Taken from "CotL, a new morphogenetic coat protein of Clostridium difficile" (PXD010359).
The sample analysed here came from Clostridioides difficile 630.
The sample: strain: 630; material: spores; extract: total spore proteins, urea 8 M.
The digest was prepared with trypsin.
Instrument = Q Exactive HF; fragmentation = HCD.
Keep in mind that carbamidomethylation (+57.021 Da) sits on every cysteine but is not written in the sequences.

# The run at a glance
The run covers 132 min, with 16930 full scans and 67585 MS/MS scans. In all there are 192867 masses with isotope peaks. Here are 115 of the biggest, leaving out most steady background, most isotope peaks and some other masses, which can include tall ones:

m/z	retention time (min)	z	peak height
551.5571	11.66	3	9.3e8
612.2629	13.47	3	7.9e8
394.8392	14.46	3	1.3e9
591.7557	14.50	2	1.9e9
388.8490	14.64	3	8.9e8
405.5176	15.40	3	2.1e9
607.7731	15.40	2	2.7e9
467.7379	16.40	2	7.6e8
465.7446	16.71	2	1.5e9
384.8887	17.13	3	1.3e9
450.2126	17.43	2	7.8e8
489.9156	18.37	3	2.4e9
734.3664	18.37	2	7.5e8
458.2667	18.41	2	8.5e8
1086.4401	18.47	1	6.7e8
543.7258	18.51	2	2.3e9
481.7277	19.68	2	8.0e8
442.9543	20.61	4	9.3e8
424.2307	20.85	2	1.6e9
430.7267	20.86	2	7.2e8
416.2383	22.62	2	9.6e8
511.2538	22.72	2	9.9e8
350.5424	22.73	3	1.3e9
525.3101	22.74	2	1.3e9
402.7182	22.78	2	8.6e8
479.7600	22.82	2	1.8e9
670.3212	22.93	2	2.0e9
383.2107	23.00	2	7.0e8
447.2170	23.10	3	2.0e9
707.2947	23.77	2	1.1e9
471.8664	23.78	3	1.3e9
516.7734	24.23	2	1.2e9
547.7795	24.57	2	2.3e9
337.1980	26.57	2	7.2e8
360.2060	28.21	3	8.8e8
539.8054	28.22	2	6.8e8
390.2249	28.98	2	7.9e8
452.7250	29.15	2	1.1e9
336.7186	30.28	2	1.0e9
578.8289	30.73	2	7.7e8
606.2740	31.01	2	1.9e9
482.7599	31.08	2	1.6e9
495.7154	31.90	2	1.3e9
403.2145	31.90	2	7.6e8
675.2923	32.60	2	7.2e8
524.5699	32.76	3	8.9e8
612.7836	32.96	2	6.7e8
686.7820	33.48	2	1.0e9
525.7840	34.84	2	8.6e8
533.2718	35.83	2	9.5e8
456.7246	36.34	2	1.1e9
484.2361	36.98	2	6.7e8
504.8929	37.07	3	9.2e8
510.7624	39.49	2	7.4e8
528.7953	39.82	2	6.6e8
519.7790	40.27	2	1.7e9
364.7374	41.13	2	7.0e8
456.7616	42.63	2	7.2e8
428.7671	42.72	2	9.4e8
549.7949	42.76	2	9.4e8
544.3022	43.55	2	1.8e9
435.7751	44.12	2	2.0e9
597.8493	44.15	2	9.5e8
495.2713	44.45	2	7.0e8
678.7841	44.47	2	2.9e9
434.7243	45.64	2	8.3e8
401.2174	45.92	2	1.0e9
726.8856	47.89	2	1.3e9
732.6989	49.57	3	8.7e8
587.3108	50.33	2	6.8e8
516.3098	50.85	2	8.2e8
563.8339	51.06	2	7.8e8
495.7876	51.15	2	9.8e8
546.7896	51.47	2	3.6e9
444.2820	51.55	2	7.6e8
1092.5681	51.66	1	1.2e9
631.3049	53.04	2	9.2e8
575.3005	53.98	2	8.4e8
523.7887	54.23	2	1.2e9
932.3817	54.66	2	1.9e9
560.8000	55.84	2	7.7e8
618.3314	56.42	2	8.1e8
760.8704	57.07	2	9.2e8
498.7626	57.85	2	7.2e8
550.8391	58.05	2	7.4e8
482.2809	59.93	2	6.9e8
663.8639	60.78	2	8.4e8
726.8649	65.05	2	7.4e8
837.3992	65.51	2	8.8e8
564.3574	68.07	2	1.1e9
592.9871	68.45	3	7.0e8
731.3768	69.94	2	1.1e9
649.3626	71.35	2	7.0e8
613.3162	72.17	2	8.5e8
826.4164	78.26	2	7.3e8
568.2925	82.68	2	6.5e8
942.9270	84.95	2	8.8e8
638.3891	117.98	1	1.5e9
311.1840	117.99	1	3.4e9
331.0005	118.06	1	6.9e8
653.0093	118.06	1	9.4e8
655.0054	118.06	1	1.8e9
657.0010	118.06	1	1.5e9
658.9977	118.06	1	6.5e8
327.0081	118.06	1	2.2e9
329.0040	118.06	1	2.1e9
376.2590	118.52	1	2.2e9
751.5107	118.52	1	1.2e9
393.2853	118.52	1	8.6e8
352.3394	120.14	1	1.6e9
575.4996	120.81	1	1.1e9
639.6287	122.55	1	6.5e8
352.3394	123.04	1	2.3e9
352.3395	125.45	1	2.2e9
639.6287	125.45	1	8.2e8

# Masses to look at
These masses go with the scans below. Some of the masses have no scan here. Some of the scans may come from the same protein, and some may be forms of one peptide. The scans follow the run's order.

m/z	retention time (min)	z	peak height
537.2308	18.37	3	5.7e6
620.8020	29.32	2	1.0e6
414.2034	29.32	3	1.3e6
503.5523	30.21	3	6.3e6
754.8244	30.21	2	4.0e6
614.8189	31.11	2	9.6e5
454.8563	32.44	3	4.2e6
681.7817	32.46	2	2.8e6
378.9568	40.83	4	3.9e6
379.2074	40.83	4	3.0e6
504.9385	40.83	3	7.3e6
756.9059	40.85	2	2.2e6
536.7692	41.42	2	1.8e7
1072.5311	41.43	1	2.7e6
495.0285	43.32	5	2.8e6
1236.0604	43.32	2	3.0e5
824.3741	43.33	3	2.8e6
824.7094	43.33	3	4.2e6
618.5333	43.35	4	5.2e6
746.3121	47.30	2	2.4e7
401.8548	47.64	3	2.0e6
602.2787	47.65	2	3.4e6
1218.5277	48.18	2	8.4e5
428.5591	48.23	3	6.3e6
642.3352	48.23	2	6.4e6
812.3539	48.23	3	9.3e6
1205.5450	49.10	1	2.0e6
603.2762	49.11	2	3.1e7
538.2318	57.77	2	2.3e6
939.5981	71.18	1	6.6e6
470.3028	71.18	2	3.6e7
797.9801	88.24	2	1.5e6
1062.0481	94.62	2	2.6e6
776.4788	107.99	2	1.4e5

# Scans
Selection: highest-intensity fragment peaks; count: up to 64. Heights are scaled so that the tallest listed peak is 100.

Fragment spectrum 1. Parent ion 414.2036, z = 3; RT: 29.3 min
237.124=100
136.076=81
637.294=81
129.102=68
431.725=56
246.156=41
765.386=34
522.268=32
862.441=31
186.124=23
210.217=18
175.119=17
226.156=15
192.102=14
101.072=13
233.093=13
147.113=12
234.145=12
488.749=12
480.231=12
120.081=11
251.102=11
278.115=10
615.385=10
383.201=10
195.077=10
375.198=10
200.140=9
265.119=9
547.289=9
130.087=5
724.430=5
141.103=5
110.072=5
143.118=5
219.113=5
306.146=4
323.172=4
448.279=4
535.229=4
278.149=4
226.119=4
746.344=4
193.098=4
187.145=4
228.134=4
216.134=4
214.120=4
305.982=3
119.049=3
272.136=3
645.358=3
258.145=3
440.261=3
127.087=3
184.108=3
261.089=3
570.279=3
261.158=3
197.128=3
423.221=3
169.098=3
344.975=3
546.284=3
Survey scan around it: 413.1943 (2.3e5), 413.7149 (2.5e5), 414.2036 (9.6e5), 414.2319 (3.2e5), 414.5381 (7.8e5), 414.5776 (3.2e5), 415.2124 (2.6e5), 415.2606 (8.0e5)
Fragment annotation: imm(F) at 120.081, imm(Y) at 136.076, y_1+ at 175.119, internal PK at 226.156, a_2+ at 237.124, y_2+ at 246.156, b_2+ at 265.119, internal YN at 278.115, y_3+ at 375.198, y_6++ at 383.201, y_7++ at 431.725, y_8-NH3++ at 480.231, y_8++ at 488.749, y_4+ at 522.268, y_9++ at 570.279, y_5+ at 637.294, y_6+ at 765.386, y_7+ at 862.441
Likeliest peptide: TYNPKDFEAR
Match probability: 0.99
Could also be: none found

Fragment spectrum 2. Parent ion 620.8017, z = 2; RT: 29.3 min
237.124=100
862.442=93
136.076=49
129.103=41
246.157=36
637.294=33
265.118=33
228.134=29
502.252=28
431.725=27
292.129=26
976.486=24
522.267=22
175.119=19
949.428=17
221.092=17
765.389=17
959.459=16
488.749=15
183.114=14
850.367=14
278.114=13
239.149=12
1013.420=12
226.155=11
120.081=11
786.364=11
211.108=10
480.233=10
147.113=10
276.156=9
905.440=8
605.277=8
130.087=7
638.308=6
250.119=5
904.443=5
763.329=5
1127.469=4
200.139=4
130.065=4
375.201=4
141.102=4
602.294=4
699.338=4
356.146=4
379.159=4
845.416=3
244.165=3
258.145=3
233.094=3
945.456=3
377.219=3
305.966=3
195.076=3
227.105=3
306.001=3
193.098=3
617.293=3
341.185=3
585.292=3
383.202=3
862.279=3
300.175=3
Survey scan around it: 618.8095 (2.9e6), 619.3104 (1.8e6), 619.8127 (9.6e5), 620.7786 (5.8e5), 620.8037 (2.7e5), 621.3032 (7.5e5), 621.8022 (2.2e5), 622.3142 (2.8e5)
The same neutral mass as scan 1, in a different charge state and at about the same time. Recurring here: that scan's y_3+, y_4+, y_5+, y_6+, y_6++, y_7+, y_7++ and y_8++.
Fragment annotation: imm(F) at 120.081, imm(Y) at 136.076, y_1+ at 175.119, internal PK at 226.155, a_2+ at 237.124, y_2+ at 246.157, internal YN-CO at 250.119, b_2+ at 265.118, internal YN at 278.114, internal PKD at 341.185, y_3+ at 375.201, b_3+ at 379.159, y_6++ at 383.202, y_7++ at 431.725, y_8-NH3++ at 480.233, y_8++ at 488.749, y_4+ at 522.267, internal PKDFE at 617.293, y_5+ at 637.294, y_6+ at 765.389, y_7-NH3+ at 845.416, y_7+ at 862.442, y_8-NH3+ at 959.459, y_8+ at 976.486
Likeliest peptide: TYNPKDFEAR
Match probability: 0.99
Could also be: none found

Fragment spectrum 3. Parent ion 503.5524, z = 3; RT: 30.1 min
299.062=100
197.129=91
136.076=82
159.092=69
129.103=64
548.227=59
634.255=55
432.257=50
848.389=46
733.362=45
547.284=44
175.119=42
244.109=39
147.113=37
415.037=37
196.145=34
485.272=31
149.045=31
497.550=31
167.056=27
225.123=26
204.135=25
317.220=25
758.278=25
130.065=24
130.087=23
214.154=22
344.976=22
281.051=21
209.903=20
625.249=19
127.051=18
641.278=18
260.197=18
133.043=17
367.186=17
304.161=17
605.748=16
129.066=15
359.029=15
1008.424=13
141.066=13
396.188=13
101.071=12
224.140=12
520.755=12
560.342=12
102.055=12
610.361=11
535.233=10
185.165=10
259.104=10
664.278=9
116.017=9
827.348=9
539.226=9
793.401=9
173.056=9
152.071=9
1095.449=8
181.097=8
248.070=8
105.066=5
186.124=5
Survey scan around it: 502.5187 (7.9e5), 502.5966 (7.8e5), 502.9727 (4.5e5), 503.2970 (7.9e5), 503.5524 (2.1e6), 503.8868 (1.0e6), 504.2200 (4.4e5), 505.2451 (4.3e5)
Fragment annotation: a_1+ at 101.071, imm(E) at 102.055, imm(C(cam)) at 133.043, imm(W) at 159.092, y_1+ at 175.119, a_2+ at 214.154, b_2-H2O+ at 224.140, b_2-NH3+ at 225.123, y_2+ at 304.161, y_5++ at 367.186, b_4-H2O+ at 396.188, y_3+ at 432.257, precursor-H2O+++ at 497.550, y_8-H2O++ at 539.226, y_4+ at 547.284, y_8++ at 548.227, y_9++ at 605.748, y_10-H2O++ at 625.249, y_10++ at 634.255, y_5+ at 733.362, b_7-H2O+ at 758.278, y_6+ at 848.389, y_7+ at 1008.424, y_8+ at 1095.449
Likeliest peptide: QLGDSCDWDKER
Match probability: 0.99
Could also be: none found

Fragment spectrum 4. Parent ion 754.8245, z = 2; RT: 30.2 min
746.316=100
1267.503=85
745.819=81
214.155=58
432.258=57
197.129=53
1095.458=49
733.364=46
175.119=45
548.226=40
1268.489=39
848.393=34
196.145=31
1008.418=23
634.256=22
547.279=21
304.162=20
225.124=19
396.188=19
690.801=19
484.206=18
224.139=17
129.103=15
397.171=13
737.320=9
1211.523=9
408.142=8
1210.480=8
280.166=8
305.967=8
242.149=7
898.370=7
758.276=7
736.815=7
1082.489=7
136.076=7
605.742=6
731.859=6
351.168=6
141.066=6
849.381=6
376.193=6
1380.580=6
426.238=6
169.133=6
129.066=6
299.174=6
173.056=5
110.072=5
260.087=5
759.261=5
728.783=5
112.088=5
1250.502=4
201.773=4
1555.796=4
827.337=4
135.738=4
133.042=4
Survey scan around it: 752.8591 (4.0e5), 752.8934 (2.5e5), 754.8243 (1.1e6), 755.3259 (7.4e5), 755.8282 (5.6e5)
The same neutral mass as scan 3, at another charge and at about the same time. Recurring here: that scan's y_4+, y_5+, y_6+, y_7+, y_8+, y_8++, y_9++ and y_10++.
Fragment annotation: imm(R-NH3) at 112.088, imm(C(cam)) at 133.042, internal GD at 173.056, y_1+ at 175.119, a_2+ at 214.155, b_2-H2O+ at 224.139, b_2-NH3+ at 225.124, b_2+ at 242.149, internal GDS at 260.087, b_3+ at 299.174, y_2+ at 304.162, b_4-H2O+ at 396.188, b_4-NH3+ at 397.171, y_3+ at 432.258, b_5-NH3+ at 484.206, y_4+ at 547.279, y_8++ at 548.226, y_9++ at 605.742, y_10++ at 634.256, y_11++ at 690.801, y_5+ at 733.364, precursor-H2O++ at 745.819, precursor-NH3++ at 746.316, b_7-H2O+ at 758.276, b_7-NH3+ at 759.261, y_6+ at 848.393, y_7+ at 1008.418, y_8+ at 1095.458, y_9+ at 1210.480, y_10+ at 1267.503, y_11+ at 1380.580
Likeliest peptide: QLGDSCDWDKER
Match probability: 0.99
Could also be: none found

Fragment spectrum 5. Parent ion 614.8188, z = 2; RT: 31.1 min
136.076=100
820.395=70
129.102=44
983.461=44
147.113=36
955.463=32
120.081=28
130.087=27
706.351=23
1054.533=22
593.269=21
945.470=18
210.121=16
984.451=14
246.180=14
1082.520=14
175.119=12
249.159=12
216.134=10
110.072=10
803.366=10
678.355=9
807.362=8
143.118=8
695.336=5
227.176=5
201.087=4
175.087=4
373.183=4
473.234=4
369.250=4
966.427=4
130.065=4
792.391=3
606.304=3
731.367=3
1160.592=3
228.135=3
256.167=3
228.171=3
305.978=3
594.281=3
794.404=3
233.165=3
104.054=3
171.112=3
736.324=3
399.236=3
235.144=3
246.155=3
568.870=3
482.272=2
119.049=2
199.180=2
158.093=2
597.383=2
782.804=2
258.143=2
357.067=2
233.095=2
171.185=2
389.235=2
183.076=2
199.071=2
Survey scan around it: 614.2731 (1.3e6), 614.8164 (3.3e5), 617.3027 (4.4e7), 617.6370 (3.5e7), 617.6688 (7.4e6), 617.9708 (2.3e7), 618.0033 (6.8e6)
Fragment annotation: y_1-H2O+ at 129.102, y_1-NH3+ at 130.087, imm(Y) at 136.076, y_1+ at 147.113, internal IN at 228.135, y_2-H2O+ at 228.171, y_2+ at 246.180, b_3+ at 373.183, b_5+ at 593.269, precursor-NH3++ at 606.304, a_6+ at 678.355, b_6+ at 706.351, b_7-NH3+ at 803.366, b_7+ at 820.395, a_8+ at 955.463, b_8-NH3+ at 966.427, b_8+ at 983.461, a_9+ at 1054.533, b_9+ at 1082.520
Likeliest peptide: RSEGYINYVK
Match probability: 0.90
Could also be: none found

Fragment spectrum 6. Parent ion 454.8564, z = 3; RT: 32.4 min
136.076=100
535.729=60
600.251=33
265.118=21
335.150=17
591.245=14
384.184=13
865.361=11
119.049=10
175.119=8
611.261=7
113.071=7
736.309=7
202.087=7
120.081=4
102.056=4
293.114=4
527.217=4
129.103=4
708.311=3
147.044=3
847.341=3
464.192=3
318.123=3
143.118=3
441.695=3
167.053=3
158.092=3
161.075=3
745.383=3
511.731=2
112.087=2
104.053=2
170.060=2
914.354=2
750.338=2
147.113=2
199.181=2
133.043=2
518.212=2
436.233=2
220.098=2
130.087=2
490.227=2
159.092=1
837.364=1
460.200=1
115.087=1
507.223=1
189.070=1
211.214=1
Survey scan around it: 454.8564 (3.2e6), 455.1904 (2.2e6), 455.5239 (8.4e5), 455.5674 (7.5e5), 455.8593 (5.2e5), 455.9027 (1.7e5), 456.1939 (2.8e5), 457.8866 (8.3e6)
Fragment annotation: imm(E) at 102.056, imm(M) at 104.053, imm(R-NH3) at 112.087, imm(F) at 120.081, imm(C(cam)) at 133.043, imm(Y) at 136.076, y_1-NH3+ at 158.092, internal GM-CO at 161.075, y_1+ at 175.119, internal GM at 189.070, a_2+ at 265.118, b_2+ at 293.114, y_2-NH3+ at 318.123, y_2+ at 335.150, y_5++ at 384.184, y_6++ at 441.695, internal GMDR at 460.200, y_3+ at 464.192, y_7++ at 507.223, y_8-NH3++ at 527.217, y_8++ at 535.729, y_9-H2O++ at 591.245, y_9++ at 600.251, y_4+ at 611.261, y_5-NH3+ at 750.338, y_6-NH3+ at 865.361
Likeliest peptide: YEGMDRFECR
Match probability: 0.99
Could also be: none found

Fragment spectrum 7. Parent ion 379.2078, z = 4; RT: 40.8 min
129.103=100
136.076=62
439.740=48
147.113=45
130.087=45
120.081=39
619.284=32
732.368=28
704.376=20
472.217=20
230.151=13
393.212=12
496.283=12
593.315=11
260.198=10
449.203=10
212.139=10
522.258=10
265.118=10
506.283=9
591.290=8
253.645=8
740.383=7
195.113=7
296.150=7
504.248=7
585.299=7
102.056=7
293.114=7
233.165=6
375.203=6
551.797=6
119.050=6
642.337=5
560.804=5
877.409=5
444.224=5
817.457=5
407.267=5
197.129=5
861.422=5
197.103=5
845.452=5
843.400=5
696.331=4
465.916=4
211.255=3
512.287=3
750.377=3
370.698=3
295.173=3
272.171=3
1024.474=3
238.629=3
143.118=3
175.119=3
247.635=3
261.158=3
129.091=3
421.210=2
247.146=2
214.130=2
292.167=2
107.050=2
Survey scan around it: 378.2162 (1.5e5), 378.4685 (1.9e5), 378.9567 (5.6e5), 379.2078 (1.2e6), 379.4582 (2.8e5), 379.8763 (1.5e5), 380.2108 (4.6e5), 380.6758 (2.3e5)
Fragment annotation: imm(E) at 102.056, imm(F) at 120.081, y_1-H2O+ at 129.103, y_1-NH3+ at 130.087, imm(Y) at 136.076, y_1+ at 147.113, b_2-H2O+ at 212.139, internal GR at 214.130, b_2+ at 230.151, internal FL-CO at 233.165, y_2+ at 260.198, internal FL at 261.158, internal YE-CO at 265.118, internal KY at 292.167, internal YE at 293.114, b_3-H2O+ at 375.203, b_3+ at 393.212, y_3+ at 407.267, internal KYE at 421.210, y_7++ at 439.740, internal GREE at 472.217, y_8++ at 496.283, b_4-H2O+ at 504.248, b_4+ at 522.258, y_9-H2O++ at 551.797, y_9++ at 560.804, y_10++ at 642.337
Likeliest peptide: TKYEIGREEFLK selected as M+1
Match probability: 0.99
Could also be: none found

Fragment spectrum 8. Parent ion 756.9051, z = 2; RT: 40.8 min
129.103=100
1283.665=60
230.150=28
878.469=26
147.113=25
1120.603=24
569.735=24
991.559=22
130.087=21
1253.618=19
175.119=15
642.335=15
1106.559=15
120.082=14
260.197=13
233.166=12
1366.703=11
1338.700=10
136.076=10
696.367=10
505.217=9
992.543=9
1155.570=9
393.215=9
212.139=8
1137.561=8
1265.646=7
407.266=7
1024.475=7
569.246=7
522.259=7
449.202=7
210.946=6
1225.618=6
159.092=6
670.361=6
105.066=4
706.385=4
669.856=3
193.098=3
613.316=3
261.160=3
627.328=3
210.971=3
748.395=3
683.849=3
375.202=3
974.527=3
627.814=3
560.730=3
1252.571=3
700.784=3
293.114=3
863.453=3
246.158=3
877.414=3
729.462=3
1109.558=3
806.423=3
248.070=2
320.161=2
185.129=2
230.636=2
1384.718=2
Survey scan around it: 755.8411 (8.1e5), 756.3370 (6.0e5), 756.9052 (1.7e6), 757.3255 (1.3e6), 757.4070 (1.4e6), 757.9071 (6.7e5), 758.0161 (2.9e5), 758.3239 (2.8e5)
Fragment annotation: imm(F) at 120.082, y_1-H2O+ at 129.103, y_1-NH3+ at 130.087, imm(Y) at 136.076, y_1+ at 147.113, b_2-H2O+ at 212.139, b_2+ at 230.150, internal FL-CO at 233.166, y_2+ at 260.197, internal FL at 261.160, internal YE at 293.114, b_3-H2O+ at 375.202, b_3+ at 393.215, y_3+ at 407.266, b_4+ at 522.259, y_10++ at 642.335, b_11++ at 683.849, y_11++ at 706.385, precursor-NH3++ at 748.395, y_7+ at 878.469, y_8-NH3+ at 974.527, y_8+ at 991.559, b_9+ at 1106.559, y_9+ at 1120.603, a_10+ at 1225.618, b_10+ at 1253.618, y_10-H2O+ at 1265.646, y_10+ at 1283.665, a_11+ at 1338.700, b_11+ at 1366.703
Likeliest peptide: TKYEIGREEFLK
Match probability: 0.99
Could also be: none found

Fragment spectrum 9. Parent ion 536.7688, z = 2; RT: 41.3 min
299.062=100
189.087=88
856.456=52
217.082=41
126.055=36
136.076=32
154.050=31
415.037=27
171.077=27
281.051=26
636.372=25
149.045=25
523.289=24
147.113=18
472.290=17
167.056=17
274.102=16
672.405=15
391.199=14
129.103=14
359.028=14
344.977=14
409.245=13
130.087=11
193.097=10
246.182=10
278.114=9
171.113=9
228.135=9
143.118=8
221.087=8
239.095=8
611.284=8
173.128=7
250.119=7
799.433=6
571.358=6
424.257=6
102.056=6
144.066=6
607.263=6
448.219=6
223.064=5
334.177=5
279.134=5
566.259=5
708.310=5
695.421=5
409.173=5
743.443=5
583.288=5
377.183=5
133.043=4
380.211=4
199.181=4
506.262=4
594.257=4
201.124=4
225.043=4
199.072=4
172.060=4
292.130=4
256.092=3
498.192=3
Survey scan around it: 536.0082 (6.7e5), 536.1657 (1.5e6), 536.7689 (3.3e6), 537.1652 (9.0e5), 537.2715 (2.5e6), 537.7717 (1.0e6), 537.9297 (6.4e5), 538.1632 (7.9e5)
Relative to scan 5, this peptide measures about 156.10 Da lighter. Shared peaks include that scan's y_1+ and y_2+. Shifted by that mass: scan 5's b_3+ to 217.082 (b_2+ here).
Fragment annotation: imm(E) at 102.056, y_1-H2O+ at 129.103, y_1-NH3+ at 130.087, imm(Y) at 136.076, y_1+ at 147.113, a_2+ at 189.087, b_2-H2O+ at 199.072, b_2+ at 217.082, y_2+ at 246.182, b_3-H2O+ at 256.092, b_3+ at 274.102, internal GYI at 334.177, internal NYV at 377.183, internal YIN at 391.199, y_3+ at 409.245, internal GYIN at 448.219, y_4-NH3+ at 506.262, y_4+ at 523.289, y_5+ at 636.372, y_6+ at 799.433, y_7+ at 856.456
Likeliest peptide: SEGYINYVK
Match probability: 0.99
Could also be: none found

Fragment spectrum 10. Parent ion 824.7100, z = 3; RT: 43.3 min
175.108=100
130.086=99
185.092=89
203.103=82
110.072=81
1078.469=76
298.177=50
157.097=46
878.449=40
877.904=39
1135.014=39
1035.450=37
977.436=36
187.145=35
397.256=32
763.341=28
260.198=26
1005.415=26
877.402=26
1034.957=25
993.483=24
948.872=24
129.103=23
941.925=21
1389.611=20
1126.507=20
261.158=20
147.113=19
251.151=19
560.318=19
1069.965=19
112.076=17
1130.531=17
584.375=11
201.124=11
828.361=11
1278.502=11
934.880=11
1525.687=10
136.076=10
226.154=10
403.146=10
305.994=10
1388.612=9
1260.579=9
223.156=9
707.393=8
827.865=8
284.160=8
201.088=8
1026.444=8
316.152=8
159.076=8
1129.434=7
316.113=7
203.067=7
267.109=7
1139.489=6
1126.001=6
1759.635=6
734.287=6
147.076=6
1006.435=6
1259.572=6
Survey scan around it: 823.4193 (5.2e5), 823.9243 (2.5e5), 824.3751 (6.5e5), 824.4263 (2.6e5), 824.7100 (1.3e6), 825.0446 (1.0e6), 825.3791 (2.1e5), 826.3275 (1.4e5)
Fragment annotation: imm(H) at 110.072, y_1-H2O+ at 129.103, y_1-NH3+ at 130.086, imm(Y) at 136.076, y_1+ at 147.113, a_2+ at 175.108, b_2-H2O+ at 185.092, internal AE at 201.088, internal LS at 201.124, internal SD at 203.067, b_2+ at 203.103, internal HI-CO at 223.156, internal HI at 251.151, y_2+ at 260.198, internal EH at 267.109, b_3-H2O+ at 298.177, internal DAE at 316.113, internal LSD at 316.152, y_3+ at 397.256, internal SDAE at 403.146, y_4+ at 560.318, y_5+ at 707.393, y_12++ at 763.341, y_13++ at 827.865, y_13++ 13C at 828.361, y_14++ at 877.402, y_14++ 13C at 877.904, y_7+ at 878.449, y_15++ at 941.925, y_16++ at 977.436, y_8+ at 993.483, y_17-NH3++ at 1026.444, y_17++ at 1034.957, y_17++ 13C at 1035.450, y_18-NH3++ at 1069.965, y_18++ at 1078.469, y_19-H2O++ at 1126.001, y_19-NH3++ at 1126.507, y_9+ at 1130.531, y_19++ at 1135.014, y_10+ at 1259.572, y_10+ 13C at 1260.579, y_11+ at 1388.612, y_11+ 13C at 1389.611, y_12+ at 1525.687
Likeliest peptide: TTLSDAEVEHEEHDGNFYHIK selected as M+1
Match probability: 0.99
Could also be: none found

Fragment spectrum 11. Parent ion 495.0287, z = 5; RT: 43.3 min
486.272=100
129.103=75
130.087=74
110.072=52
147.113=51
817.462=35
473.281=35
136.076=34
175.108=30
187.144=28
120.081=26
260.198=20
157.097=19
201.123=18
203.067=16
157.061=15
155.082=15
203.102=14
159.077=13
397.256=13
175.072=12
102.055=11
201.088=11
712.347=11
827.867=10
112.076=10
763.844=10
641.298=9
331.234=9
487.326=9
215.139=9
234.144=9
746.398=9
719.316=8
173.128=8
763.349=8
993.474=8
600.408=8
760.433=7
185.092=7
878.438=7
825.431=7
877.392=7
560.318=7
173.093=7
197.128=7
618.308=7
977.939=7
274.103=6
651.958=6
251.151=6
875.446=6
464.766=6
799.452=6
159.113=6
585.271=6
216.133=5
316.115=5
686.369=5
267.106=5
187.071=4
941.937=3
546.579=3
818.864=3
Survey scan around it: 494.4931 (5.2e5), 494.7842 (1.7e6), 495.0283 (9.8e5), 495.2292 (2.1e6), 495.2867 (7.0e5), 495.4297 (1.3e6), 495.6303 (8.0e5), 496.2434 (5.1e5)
Fragment annotation: imm(E) at 102.055, imm(H) at 110.072, imm(F) at 120.081, y_1-H2O+ at 129.103, y_1-NH3+ at 130.087, imm(Y) at 136.076, y_1+ at 147.113, a_2+ at 175.108, b_2-H2O+ at 185.092, b_2+ at 203.102, y_2+ at 260.198, internal SDA at 274.103, internal DAE at 316.115, y_3+ at 397.256, y_4+ at 560.318, y_14+++ at 585.271, y_16+++ at 651.958, y_18+++ at 719.316, y_12++ at 763.349, y_12++ 13C at 763.844, y_13-H2O++ at 818.864, y_13++ at 827.867, y_14++ at 877.392, y_7+ at 878.438, y_15++ at 941.937, y_8+ at 993.474
Likeliest peptide: TTLSDAEVEHEEHDGNFYHIK
Match probability: 0.99
Could also be: none found

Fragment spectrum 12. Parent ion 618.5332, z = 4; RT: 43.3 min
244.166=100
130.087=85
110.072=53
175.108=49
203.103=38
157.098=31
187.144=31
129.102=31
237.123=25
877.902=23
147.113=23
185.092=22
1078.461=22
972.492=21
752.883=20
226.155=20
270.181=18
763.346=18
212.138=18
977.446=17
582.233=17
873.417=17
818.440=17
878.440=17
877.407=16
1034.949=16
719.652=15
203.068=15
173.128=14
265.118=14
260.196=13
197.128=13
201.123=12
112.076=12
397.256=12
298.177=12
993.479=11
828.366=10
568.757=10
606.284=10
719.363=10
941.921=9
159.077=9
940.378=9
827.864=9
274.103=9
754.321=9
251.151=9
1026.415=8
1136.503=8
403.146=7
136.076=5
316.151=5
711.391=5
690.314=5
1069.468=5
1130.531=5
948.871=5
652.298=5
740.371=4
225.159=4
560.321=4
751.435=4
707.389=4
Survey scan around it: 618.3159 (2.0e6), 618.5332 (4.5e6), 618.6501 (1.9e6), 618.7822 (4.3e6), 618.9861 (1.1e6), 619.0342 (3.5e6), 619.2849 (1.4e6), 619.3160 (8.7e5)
The same neutral mass as scan 11, at another charge and at about the same time. Recurring here: that scan's y_3+, y_4+, y_7+, y_8+, y_12++, y_13++, y_14++ and y_15++.
Fragment annotation: imm(H) at 110.072, y_1-H2O+ at 129.102, y_1-NH3+ at 130.087, imm(Y) at 136.076, y_1+ at 147.113, internal LS-CO at 173.128, a_2+ at 175.108, b_2-H2O+ at 185.092, internal LS at 201.123, internal SD at 203.068, b_2+ at 203.103, internal HI at 251.151, y_2+ at 260.196, internal SDA at 274.103, b_3-H2O+ at 298.177, internal LSD at 316.151, y_3+ at 397.256, internal SDAE at 403.146, y_4+ at 560.321, y_17+++ at 690.314, y_5+ at 707.389, y_12++ at 763.346, y_13++ at 827.864, y_13++ 13C at 828.366, y_14++ at 877.407, y_14++ 13C at 877.902, y_7+ at 878.440, y_15++ at 941.921, y_16++ at 977.446, y_8+ at 993.479, y_17++ at 1034.949, y_18-H2O++ at 1069.468, y_18++ at 1078.461, y_9+ at 1130.531
Likeliest peptide: TTLSDAEVEHEEHDGNFYHIK
Match probability: 0.99
Could also be: none found

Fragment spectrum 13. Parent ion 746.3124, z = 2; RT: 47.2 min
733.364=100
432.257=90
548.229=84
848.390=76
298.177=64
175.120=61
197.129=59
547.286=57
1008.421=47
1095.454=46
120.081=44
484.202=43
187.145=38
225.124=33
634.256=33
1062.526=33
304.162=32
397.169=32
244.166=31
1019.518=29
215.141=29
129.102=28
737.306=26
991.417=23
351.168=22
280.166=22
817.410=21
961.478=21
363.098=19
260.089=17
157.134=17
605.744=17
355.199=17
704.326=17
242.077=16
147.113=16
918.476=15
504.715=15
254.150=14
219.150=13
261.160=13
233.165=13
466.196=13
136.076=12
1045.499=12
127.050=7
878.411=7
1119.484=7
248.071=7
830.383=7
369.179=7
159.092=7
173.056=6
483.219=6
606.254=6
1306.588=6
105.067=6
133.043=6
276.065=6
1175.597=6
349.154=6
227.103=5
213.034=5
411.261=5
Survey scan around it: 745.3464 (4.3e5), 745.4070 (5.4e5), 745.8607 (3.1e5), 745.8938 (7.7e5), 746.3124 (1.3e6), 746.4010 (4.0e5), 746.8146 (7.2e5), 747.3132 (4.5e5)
Against scan 4, this peptide measures about 17.02 Da lighter. Recurring here: that scan's y_4+, y_5+, y_6+, y_7+, y_8+, y_8++, y_9++ and y_10++. Shifted by that mass: scan 4's b_2+ to 225.124.
Fragment annotation: imm(C(cam)) at 133.043, imm(W) at 159.092, internal GD at 173.056, y_1+ at 175.120, a_2+ at 197.129, b_2+ at 225.124, internal GDS-H2O at 242.077, internal SC at 248.071, a_3+ at 254.150, internal GDS at 260.089, internal CD at 276.065, y_2+ at 304.162, internal DSC at 363.098, a_4+ at 369.179, b_4+ at 397.169, y_3+ at 432.257, b_5-H2O+ at 466.196, b_5+ at 484.202, y_7++ at 504.715, y_4+ at 547.286, y_8++ at 548.229, y_9++ at 605.744, y_10++ at 634.256, y_5+ at 733.364, precursor-H2O++ at 737.306, y_6-H2O+ at 830.383, y_6+ at 848.390, y_7+ at 1008.421, y_8+ at 1095.454
Likeliest peptide: (-17.03)-QLGDSCDWDKER
Match probability: 0.99
Could also be: none found

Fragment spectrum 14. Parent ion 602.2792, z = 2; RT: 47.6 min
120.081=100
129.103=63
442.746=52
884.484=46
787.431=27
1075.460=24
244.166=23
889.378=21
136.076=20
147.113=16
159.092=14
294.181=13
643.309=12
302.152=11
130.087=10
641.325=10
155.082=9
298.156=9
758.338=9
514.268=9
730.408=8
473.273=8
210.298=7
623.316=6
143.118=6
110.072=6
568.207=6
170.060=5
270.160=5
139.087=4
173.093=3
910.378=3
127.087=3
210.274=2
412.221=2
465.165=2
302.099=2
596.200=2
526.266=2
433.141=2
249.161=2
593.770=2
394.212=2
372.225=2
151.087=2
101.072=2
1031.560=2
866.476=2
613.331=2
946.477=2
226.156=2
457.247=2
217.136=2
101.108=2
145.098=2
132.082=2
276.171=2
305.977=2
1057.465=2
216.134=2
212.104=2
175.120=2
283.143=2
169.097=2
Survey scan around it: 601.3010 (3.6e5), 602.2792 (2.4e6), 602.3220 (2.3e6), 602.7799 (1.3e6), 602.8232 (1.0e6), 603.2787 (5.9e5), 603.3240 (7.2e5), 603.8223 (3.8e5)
Fragment annotation: a_1+ at 101.108, imm(F) at 120.081, y_1-H2O+ at 129.103, y_1-NH3+ at 130.087, imm(Y) at 136.076, y_1+ at 147.113, imm(W) at 159.092, y_2-H2O+ at 276.171, y_2+ at 294.181, b_2-NH3+ at 298.156, internal DEG at 302.099, internal MDEG at 433.141, y_3+ at 457.247, internal DEGY at 465.165, y_4+ at 514.268, precursor-NH3++ at 593.770, y_5+ at 643.309, y_6+ at 758.338, y_7+ at 889.378, b_7+ at 910.378, y_8+ at 1075.460
Likeliest peptide: KWMDEGYFK
Match probability: 0.99
Could also be: none found

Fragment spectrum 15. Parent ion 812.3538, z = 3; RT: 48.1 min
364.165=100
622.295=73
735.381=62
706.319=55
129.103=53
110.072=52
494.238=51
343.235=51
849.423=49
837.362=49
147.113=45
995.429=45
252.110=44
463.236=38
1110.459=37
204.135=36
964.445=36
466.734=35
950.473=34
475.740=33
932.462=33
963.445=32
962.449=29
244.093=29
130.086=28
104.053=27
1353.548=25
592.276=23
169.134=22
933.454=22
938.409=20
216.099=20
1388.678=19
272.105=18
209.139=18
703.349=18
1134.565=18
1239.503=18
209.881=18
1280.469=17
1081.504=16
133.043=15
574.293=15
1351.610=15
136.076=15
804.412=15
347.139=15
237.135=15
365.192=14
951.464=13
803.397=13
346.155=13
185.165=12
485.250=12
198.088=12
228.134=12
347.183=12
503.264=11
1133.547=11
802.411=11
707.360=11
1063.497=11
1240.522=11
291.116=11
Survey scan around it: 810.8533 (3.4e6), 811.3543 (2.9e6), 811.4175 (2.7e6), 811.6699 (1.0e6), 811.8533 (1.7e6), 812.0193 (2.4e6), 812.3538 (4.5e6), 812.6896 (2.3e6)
Fragment annotation: imm(M) at 104.053, imm(H) at 110.072, y_1-H2O+ at 129.103, y_1-NH3+ at 130.086, imm(C(cam)) at 133.043, y_1+ at 147.113, internal NT-H2O at 198.088, y_2+ at 204.135, internal NT at 216.099, internal NL at 228.134, internal NE at 244.093, b_2+ at 252.110, y_3-H2O+ at 346.155, y_3-NH3+ at 347.139, b_3-H2O+ at 347.183, y_3+ at 364.165, b_3+ at 365.192, y_4+ at 463.236, b_8-H2O++ at 466.734, b_8++ at 475.740, b_4+ at 494.238, y_5+ at 592.276, b_5+ at 622.295, y_6+ at 706.319, b_6+ at 735.381, y_7+ at 837.362, b_7+ at 849.423, b_8-H2O+ at 932.462, b_8-NH3+ at 933.454, y_8+ at 938.409, b_8+ at 950.473, y_9+ at 995.429, b_9-H2O+ at 1063.497, b_9+ at 1081.504, y_10+ at 1110.459, y_11+ at 1239.503, y_12+ at 1353.548
Likeliest peptide: HNLEQLNTMNEDGTMNEVCGK selected as M+1
Match probability: 0.99
Could also be: none found

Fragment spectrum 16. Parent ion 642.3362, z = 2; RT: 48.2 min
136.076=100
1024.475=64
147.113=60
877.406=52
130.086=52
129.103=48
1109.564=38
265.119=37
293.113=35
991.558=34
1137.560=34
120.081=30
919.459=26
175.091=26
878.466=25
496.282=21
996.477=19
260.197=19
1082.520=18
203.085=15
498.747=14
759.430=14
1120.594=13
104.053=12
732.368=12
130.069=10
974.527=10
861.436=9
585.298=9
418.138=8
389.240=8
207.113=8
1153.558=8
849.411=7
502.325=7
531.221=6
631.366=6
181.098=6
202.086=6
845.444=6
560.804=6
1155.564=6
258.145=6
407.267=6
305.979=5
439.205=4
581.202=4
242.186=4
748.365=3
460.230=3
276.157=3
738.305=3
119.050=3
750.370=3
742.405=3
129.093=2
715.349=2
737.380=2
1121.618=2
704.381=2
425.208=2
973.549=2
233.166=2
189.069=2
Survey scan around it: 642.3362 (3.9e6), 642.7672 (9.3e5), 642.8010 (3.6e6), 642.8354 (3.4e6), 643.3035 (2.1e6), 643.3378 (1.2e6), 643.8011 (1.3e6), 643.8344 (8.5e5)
Relative to scan 8, this peptide measures about 229.14 Da lighter. Recurring here: scan 8's y_1+, y_2+, y_3+, y_7+, y_8+ and y_9+. Moved by the same mass: scan 8's b_4+ to 293.113 (b_2+ here), b_9+ to 877.406 (b_7+ here), b_10+ to 1024.475 (b_8+ here), b_11+ to 1137.560 (b_9+ here).
Fragment annotation: imm(F) at 120.081, y_1-H2O+ at 129.103, y_1-NH3+ at 130.086, imm(Y) at 136.076, y_1+ at 147.113, y_2-H2O+ at 242.186, y_2+ at 260.197, a_2+ at 265.119, b_2+ at 293.113, y_3+ at 407.267, b_7++ at 439.205, y_8++ at 496.282, y_9++ at 560.804, b_6+ at 748.365, a_7+ at 849.411, b_7+ at 877.406, y_7+ at 878.466, y_8-H2O+ at 973.549, y_8-NH3+ at 974.527, y_8+ at 991.558, a_8+ at 996.477, b_8+ at 1024.475, a_9+ at 1109.564, y_9+ at 1120.594, b_9+ at 1137.560
Likeliest peptide: YEIGREEFLK
Match probability: 0.99
Could also be: none found
Apparently also in the isolation window: MAYCQEILEK (2+), giving b_2+ at 203.085, y_2+ at 276.157, y_3+ at 389.240, y_4+ at 502.325, y_5+ at 631.366, y_6+ at 759.430, y_7+ at 919.459, y_8+ at 1082.520, y_9+ at 1153.558

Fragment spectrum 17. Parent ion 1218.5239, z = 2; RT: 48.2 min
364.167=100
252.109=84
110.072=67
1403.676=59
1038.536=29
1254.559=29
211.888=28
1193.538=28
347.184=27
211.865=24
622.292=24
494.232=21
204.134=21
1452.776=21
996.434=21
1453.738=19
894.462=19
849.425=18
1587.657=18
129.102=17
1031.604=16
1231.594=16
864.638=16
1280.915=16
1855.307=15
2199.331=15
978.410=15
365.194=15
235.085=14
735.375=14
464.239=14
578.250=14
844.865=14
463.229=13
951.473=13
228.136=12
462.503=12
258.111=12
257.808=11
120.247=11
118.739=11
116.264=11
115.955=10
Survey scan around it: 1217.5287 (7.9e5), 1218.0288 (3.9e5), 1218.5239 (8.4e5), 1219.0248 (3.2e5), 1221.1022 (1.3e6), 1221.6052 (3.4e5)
Fragment annotation: imm(H) at 110.072, y_1-H2O+ at 129.102, y_2+ at 204.134, internal NL at 228.136, b_2-NH3+ at 235.085, b_2+ at 252.109, b_3-H2O+ at 347.184, y_3+ at 364.167, b_3+ at 365.194, y_4+ at 463.229, b_4+ at 494.232, b_5+ at 622.292, b_6+ at 735.375, b_7+ at 849.425, y_9-NH3+ at 978.410
Likeliest peptide: HNLEQLNTMNEDGTMNEVCGK selected as M+2
Match probability: 0.70
Could also be: HNLEQLNTMN(+0.98)EDGTMNEVCGK selected as M+1 (0.10); HNLEQLNTMNEDGTMN(+0.98)EVCGK selected as M+1 (0.10)

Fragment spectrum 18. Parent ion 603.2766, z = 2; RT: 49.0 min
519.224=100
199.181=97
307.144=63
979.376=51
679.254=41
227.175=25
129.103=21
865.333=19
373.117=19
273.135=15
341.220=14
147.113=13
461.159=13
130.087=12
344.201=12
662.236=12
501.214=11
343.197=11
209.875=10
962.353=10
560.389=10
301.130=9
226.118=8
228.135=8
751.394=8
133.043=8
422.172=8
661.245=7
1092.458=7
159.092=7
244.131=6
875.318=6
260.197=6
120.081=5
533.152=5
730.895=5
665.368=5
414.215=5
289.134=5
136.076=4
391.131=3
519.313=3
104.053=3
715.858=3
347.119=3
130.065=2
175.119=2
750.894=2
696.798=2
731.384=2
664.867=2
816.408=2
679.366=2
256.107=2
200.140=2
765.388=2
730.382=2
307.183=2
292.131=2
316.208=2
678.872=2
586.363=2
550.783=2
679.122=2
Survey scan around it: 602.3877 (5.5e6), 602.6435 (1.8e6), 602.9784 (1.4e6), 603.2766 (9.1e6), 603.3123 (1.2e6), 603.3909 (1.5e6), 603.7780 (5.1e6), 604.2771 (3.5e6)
Fragment annotation: y_1-H2O+ at 129.103, y_1-NH3+ at 130.087, imm(C(cam)) at 133.043, y_1+ at 147.113, imm(W) at 159.092, a_2+ at 199.181, internal IN-CO at 200.140, b_2+ at 227.175, internal IN at 228.135, internal NW-CO at 273.135, y_2-H2O+ at 289.134, internal NW at 301.130, y_2+ at 307.144, b_3+ at 341.220, internal WC at 347.119, internal CPD at 373.117, internal INW at 414.215, y_3+ at 422.172, internal NWC at 461.159, y_4-H2O+ at 501.214, y_4+ at 519.224, internal CPDC at 533.152, y_5-H2O+ at 661.245, y_5+ at 679.254, y_6+ at 865.333, y_7-NH3+ at 962.353, y_7+ at 979.376, y_8+ at 1092.458
Likeliest peptide: IINWCPDCK
Match probability: 0.99
Could also be: none found

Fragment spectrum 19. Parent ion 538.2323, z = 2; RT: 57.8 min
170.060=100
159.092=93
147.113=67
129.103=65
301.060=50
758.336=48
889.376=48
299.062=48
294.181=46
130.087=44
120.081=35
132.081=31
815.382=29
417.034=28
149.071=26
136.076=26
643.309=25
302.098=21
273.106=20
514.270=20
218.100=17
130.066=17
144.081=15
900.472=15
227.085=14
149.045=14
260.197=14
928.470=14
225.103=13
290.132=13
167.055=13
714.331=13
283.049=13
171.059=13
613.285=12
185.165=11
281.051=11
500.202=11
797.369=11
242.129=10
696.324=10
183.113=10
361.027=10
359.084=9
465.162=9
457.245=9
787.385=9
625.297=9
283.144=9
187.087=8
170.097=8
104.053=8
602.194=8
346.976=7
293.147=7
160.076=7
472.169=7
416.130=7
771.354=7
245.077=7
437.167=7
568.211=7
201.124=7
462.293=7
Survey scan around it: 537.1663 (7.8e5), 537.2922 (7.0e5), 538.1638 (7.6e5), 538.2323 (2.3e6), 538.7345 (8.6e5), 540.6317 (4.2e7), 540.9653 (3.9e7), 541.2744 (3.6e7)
Relative to scan 14, the neutral mass is about 128.09 Da lighter. Shared peaks include scan 14's y_1+, y_2+, y_3+, y_4+, y_5+, y_6+ and y_7+.
Fragment annotation: imm(M) at 104.053, imm(F) at 120.081, y_1-H2O+ at 129.103, y_1-NH3+ at 130.087, imm(Y) at 136.076, y_1+ at 147.113, imm(W) at 159.092, a_2+ at 290.132, y_2+ at 294.181, internal DEG at 302.098, y_3+ at 457.245, internal DEGY at 465.162, y_4+ at 514.270, y_5-H2O+ at 625.297, y_5+ at 643.309, y_6+ at 758.336, y_7+ at 889.376
Likeliest peptide: WMDEGYFK
Match probability: 0.99
Could also be: none found

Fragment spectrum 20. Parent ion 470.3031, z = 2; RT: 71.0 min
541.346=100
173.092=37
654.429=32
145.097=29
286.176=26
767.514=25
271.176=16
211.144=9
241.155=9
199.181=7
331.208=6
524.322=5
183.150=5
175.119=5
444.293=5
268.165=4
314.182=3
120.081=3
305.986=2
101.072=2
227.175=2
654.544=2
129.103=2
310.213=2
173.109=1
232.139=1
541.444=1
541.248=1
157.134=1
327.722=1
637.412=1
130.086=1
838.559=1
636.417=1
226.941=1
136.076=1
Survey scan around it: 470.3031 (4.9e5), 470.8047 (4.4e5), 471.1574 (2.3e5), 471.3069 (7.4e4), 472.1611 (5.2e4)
Fragment annotation: a_2+ at 145.097, b_2+ at 173.092, y_1+ at 175.119, internal LP-CO at 183.150, internal IL-CO at 199.181, internal LP at 211.144, internal IL at 227.175, y_2+ at 232.139, b_3-H2O+ at 268.165, y_5++ at 271.176, b_3+ at 286.176, internal PLV at 310.213, y_3-NH3+ at 314.182, y_6++ at 327.722, y_3+ at 331.208, y_4+ at 444.293, y_5-NH3+ at 524.322, y_5+ at 541.346, y_6+ at 654.429, y_7+ at 767.514, y_8+ at 838.559
Likeliest peptide: TAILPLVGR
Match probability: 0.99
Could also be: none found

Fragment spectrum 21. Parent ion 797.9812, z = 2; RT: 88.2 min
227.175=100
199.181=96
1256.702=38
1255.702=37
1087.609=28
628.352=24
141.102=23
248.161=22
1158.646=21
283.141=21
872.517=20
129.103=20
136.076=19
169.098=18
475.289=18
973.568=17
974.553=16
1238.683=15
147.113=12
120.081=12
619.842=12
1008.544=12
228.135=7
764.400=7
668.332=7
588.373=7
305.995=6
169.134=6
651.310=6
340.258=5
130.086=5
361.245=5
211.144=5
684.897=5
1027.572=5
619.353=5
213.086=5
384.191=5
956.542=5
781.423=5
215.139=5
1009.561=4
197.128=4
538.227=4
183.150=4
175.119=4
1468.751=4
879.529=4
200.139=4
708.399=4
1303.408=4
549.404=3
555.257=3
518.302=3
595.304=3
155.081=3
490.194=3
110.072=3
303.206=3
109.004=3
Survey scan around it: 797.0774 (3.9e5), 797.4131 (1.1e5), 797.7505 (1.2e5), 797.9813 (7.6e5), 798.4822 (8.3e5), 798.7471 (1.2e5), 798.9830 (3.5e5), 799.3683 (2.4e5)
Fragment annotation: y_1-H2O+ at 129.103, y_1-NH3+ at 130.086, internal PA-CO at 141.102, y_1+ at 147.113, internal PA at 169.098, internal LP-CO at 183.150, internal LT-H2O at 197.128, a_2+ at 199.181, internal NL-CO at 200.139, internal LP at 211.144, internal LT at 215.139, b_2+ at 227.175, internal NL at 228.135, y_2+ at 248.161, internal PAN at 283.141, b_3+ at 340.258, y_3+ at 361.245, internal PANT at 384.191, y_4+ at 475.289, y_5+ at 588.373, y_12-H2O++ at 619.353, y_12-NH3++ at 619.842, y_12++ at 628.352, y_13++ at 684.897, y_8+ at 872.517, y_9-NH3+ at 956.542, y_9+ at 973.568, y_10+ at 1087.609, y_11+ at 1158.646, y_12-NH3+ at 1238.683, y_12+ at 1255.702, y_12+ 13C at 1256.702
Likeliest peptide: LILPANTGNLINLTK
Match probability: 0.99
Could also be: none found

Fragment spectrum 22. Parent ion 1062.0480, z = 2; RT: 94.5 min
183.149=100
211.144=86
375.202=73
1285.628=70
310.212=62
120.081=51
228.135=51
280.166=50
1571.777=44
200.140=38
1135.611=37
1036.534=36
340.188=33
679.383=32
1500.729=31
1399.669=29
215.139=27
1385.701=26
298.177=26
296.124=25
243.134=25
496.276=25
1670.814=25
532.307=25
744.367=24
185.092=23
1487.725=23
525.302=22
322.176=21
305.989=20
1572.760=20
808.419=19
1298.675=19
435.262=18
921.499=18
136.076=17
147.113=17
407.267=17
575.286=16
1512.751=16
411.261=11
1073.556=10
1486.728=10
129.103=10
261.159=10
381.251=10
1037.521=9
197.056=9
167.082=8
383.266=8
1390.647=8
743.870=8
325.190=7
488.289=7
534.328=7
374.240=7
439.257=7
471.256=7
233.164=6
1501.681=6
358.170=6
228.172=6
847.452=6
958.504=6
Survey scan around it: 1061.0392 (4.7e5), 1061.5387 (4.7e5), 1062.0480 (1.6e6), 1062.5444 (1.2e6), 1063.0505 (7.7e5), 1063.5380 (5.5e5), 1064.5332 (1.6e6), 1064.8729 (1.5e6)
Fragment annotation: imm(F) at 120.081, y_1-H2O+ at 129.103, imm(Y) at 136.076, y_1+ at 147.113, a_2+ at 215.139, internal GAV at 228.135, y_2-H2O+ at 228.172, b_2+ at 243.134, internal PIV at 310.212, b_3-H2O+ at 322.176, b_3+ at 340.188, y_4+ at 374.240, internal PIVA at 381.251, b_4-H2O+ at 435.262, internal PIVAD at 496.276, y_6+ at 532.307, b_5-H2O+ at 534.328, y_7+ at 679.383, y_8+ at 808.419, y_9+ at 921.499, y_10+ at 1036.534, y_11+ at 1135.611, y_12+ at 1298.675, y_13+ at 1385.701, y_14+ at 1500.729, y_15+ at 1571.777, y_16+ at 1670.814
Likeliest peptide: ELPIVADSYVDLEFGTGAVK
Match probability: 0.99
Could also be: none found

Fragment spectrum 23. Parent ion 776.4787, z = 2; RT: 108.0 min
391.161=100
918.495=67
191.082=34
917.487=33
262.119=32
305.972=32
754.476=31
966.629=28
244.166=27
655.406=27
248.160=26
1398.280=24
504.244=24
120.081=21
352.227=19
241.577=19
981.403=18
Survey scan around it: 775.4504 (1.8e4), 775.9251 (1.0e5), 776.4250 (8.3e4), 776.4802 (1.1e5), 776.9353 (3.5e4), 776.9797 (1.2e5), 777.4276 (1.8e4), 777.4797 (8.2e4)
Fragment annotation: imm(F) at 120.081, y_2+ at 244.166, y_6+ at 655.406, y_7+ at 754.476, y_9+ at 966.629
Likeliest peptide: ILDPFLVVLNALPK
Match probability: 0.90
Could also be: none found

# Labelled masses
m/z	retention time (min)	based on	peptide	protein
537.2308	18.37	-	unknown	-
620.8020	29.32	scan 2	TYNPKDFEAR	valS
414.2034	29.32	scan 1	TYNPKDFEAR	valS
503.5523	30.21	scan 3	QLGDSCDWDKER	valS
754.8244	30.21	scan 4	QLGDSCDWDKER	valS
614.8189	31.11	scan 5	RSEGYINYVK	ABC-type transport system, permease (Q187L5)
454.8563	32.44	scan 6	YEGMDRFECR	valS
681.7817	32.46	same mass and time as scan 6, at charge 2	YEGMDRFECR	valS
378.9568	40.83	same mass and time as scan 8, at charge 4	TKYEIGREEFLK	valS
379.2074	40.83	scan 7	TKYEIGREEFLK selected as M+1	valS
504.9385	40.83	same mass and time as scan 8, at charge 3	TKYEIGREEFLK	valS
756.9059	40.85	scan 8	TKYEIGREEFLK	valS
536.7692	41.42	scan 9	SEGYINYVK	ABC-type transport system, permease (Q187L5)
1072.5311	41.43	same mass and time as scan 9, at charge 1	SEGYINYVK	ABC-type transport system, permease (Q187L5)
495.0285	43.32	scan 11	TTLSDAEVEHEEHDGNFYHIK	valS
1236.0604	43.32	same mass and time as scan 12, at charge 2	TTLSDAEVEHEEHDGNFYHIK	valS
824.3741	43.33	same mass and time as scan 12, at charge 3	TTLSDAEVEHEEHDGNFYHIK	valS
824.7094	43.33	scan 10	TTLSDAEVEHEEHDGNFYHIK selected as M+1	valS
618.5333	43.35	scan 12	TTLSDAEVEHEEHDGNFYHIK	valS
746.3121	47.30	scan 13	(-17.03)-QLGDSCDWDKER	valS
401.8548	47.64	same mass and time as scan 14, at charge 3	KWMDEGYFK	valS
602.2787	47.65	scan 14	KWMDEGYFK	valS
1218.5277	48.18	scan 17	HNLEQLNTMNEDGTMNEVCGK selected as M+2 (uncertain)	valS
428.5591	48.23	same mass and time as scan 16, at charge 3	YEIGREEFLK	valS
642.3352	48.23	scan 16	YEIGREEFLK	valS
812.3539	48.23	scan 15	HNLEQLNTMNEDGTMNEVCGK selected as M+1	valS
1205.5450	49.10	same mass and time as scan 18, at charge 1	IINWCPDCK	valS
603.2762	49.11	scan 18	IINWCPDCK	valS
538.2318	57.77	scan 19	WMDEGYFK	valS
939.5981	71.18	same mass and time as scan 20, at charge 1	TAILPLVGR	valS
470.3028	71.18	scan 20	TAILPLVGR	valS
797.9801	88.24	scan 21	LILPANTGNLINLTK	ABC-type transport system, permease (Q187L5)
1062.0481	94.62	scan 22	ELPIVADSYVDLEFGTGAVK	valS
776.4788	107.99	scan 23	ILDPFLVVLNALPK	ABC-type transport system, permease (Q187L5)

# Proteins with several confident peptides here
- Scans 1, 2, 3, 4, 6, 7, 8, 10, 11, 12, 13, 14, 15, 16, 17, 18, 19, 20 and 22: 12 peptides of Valine--tRNA ligase (valS, Q180A1). These scans cover residues 9-18, 22-30, 106-117, 136-147, 177-206, 248-276 and 292-322 of its 888 residues.
- Scans 5, 9, 21 and 23: 4 peptides of ABC-type transport system, permease (CD630_19040, Q187L5). These scans cover residues 6-15, 110-123 and 186-200 of its 266 residues.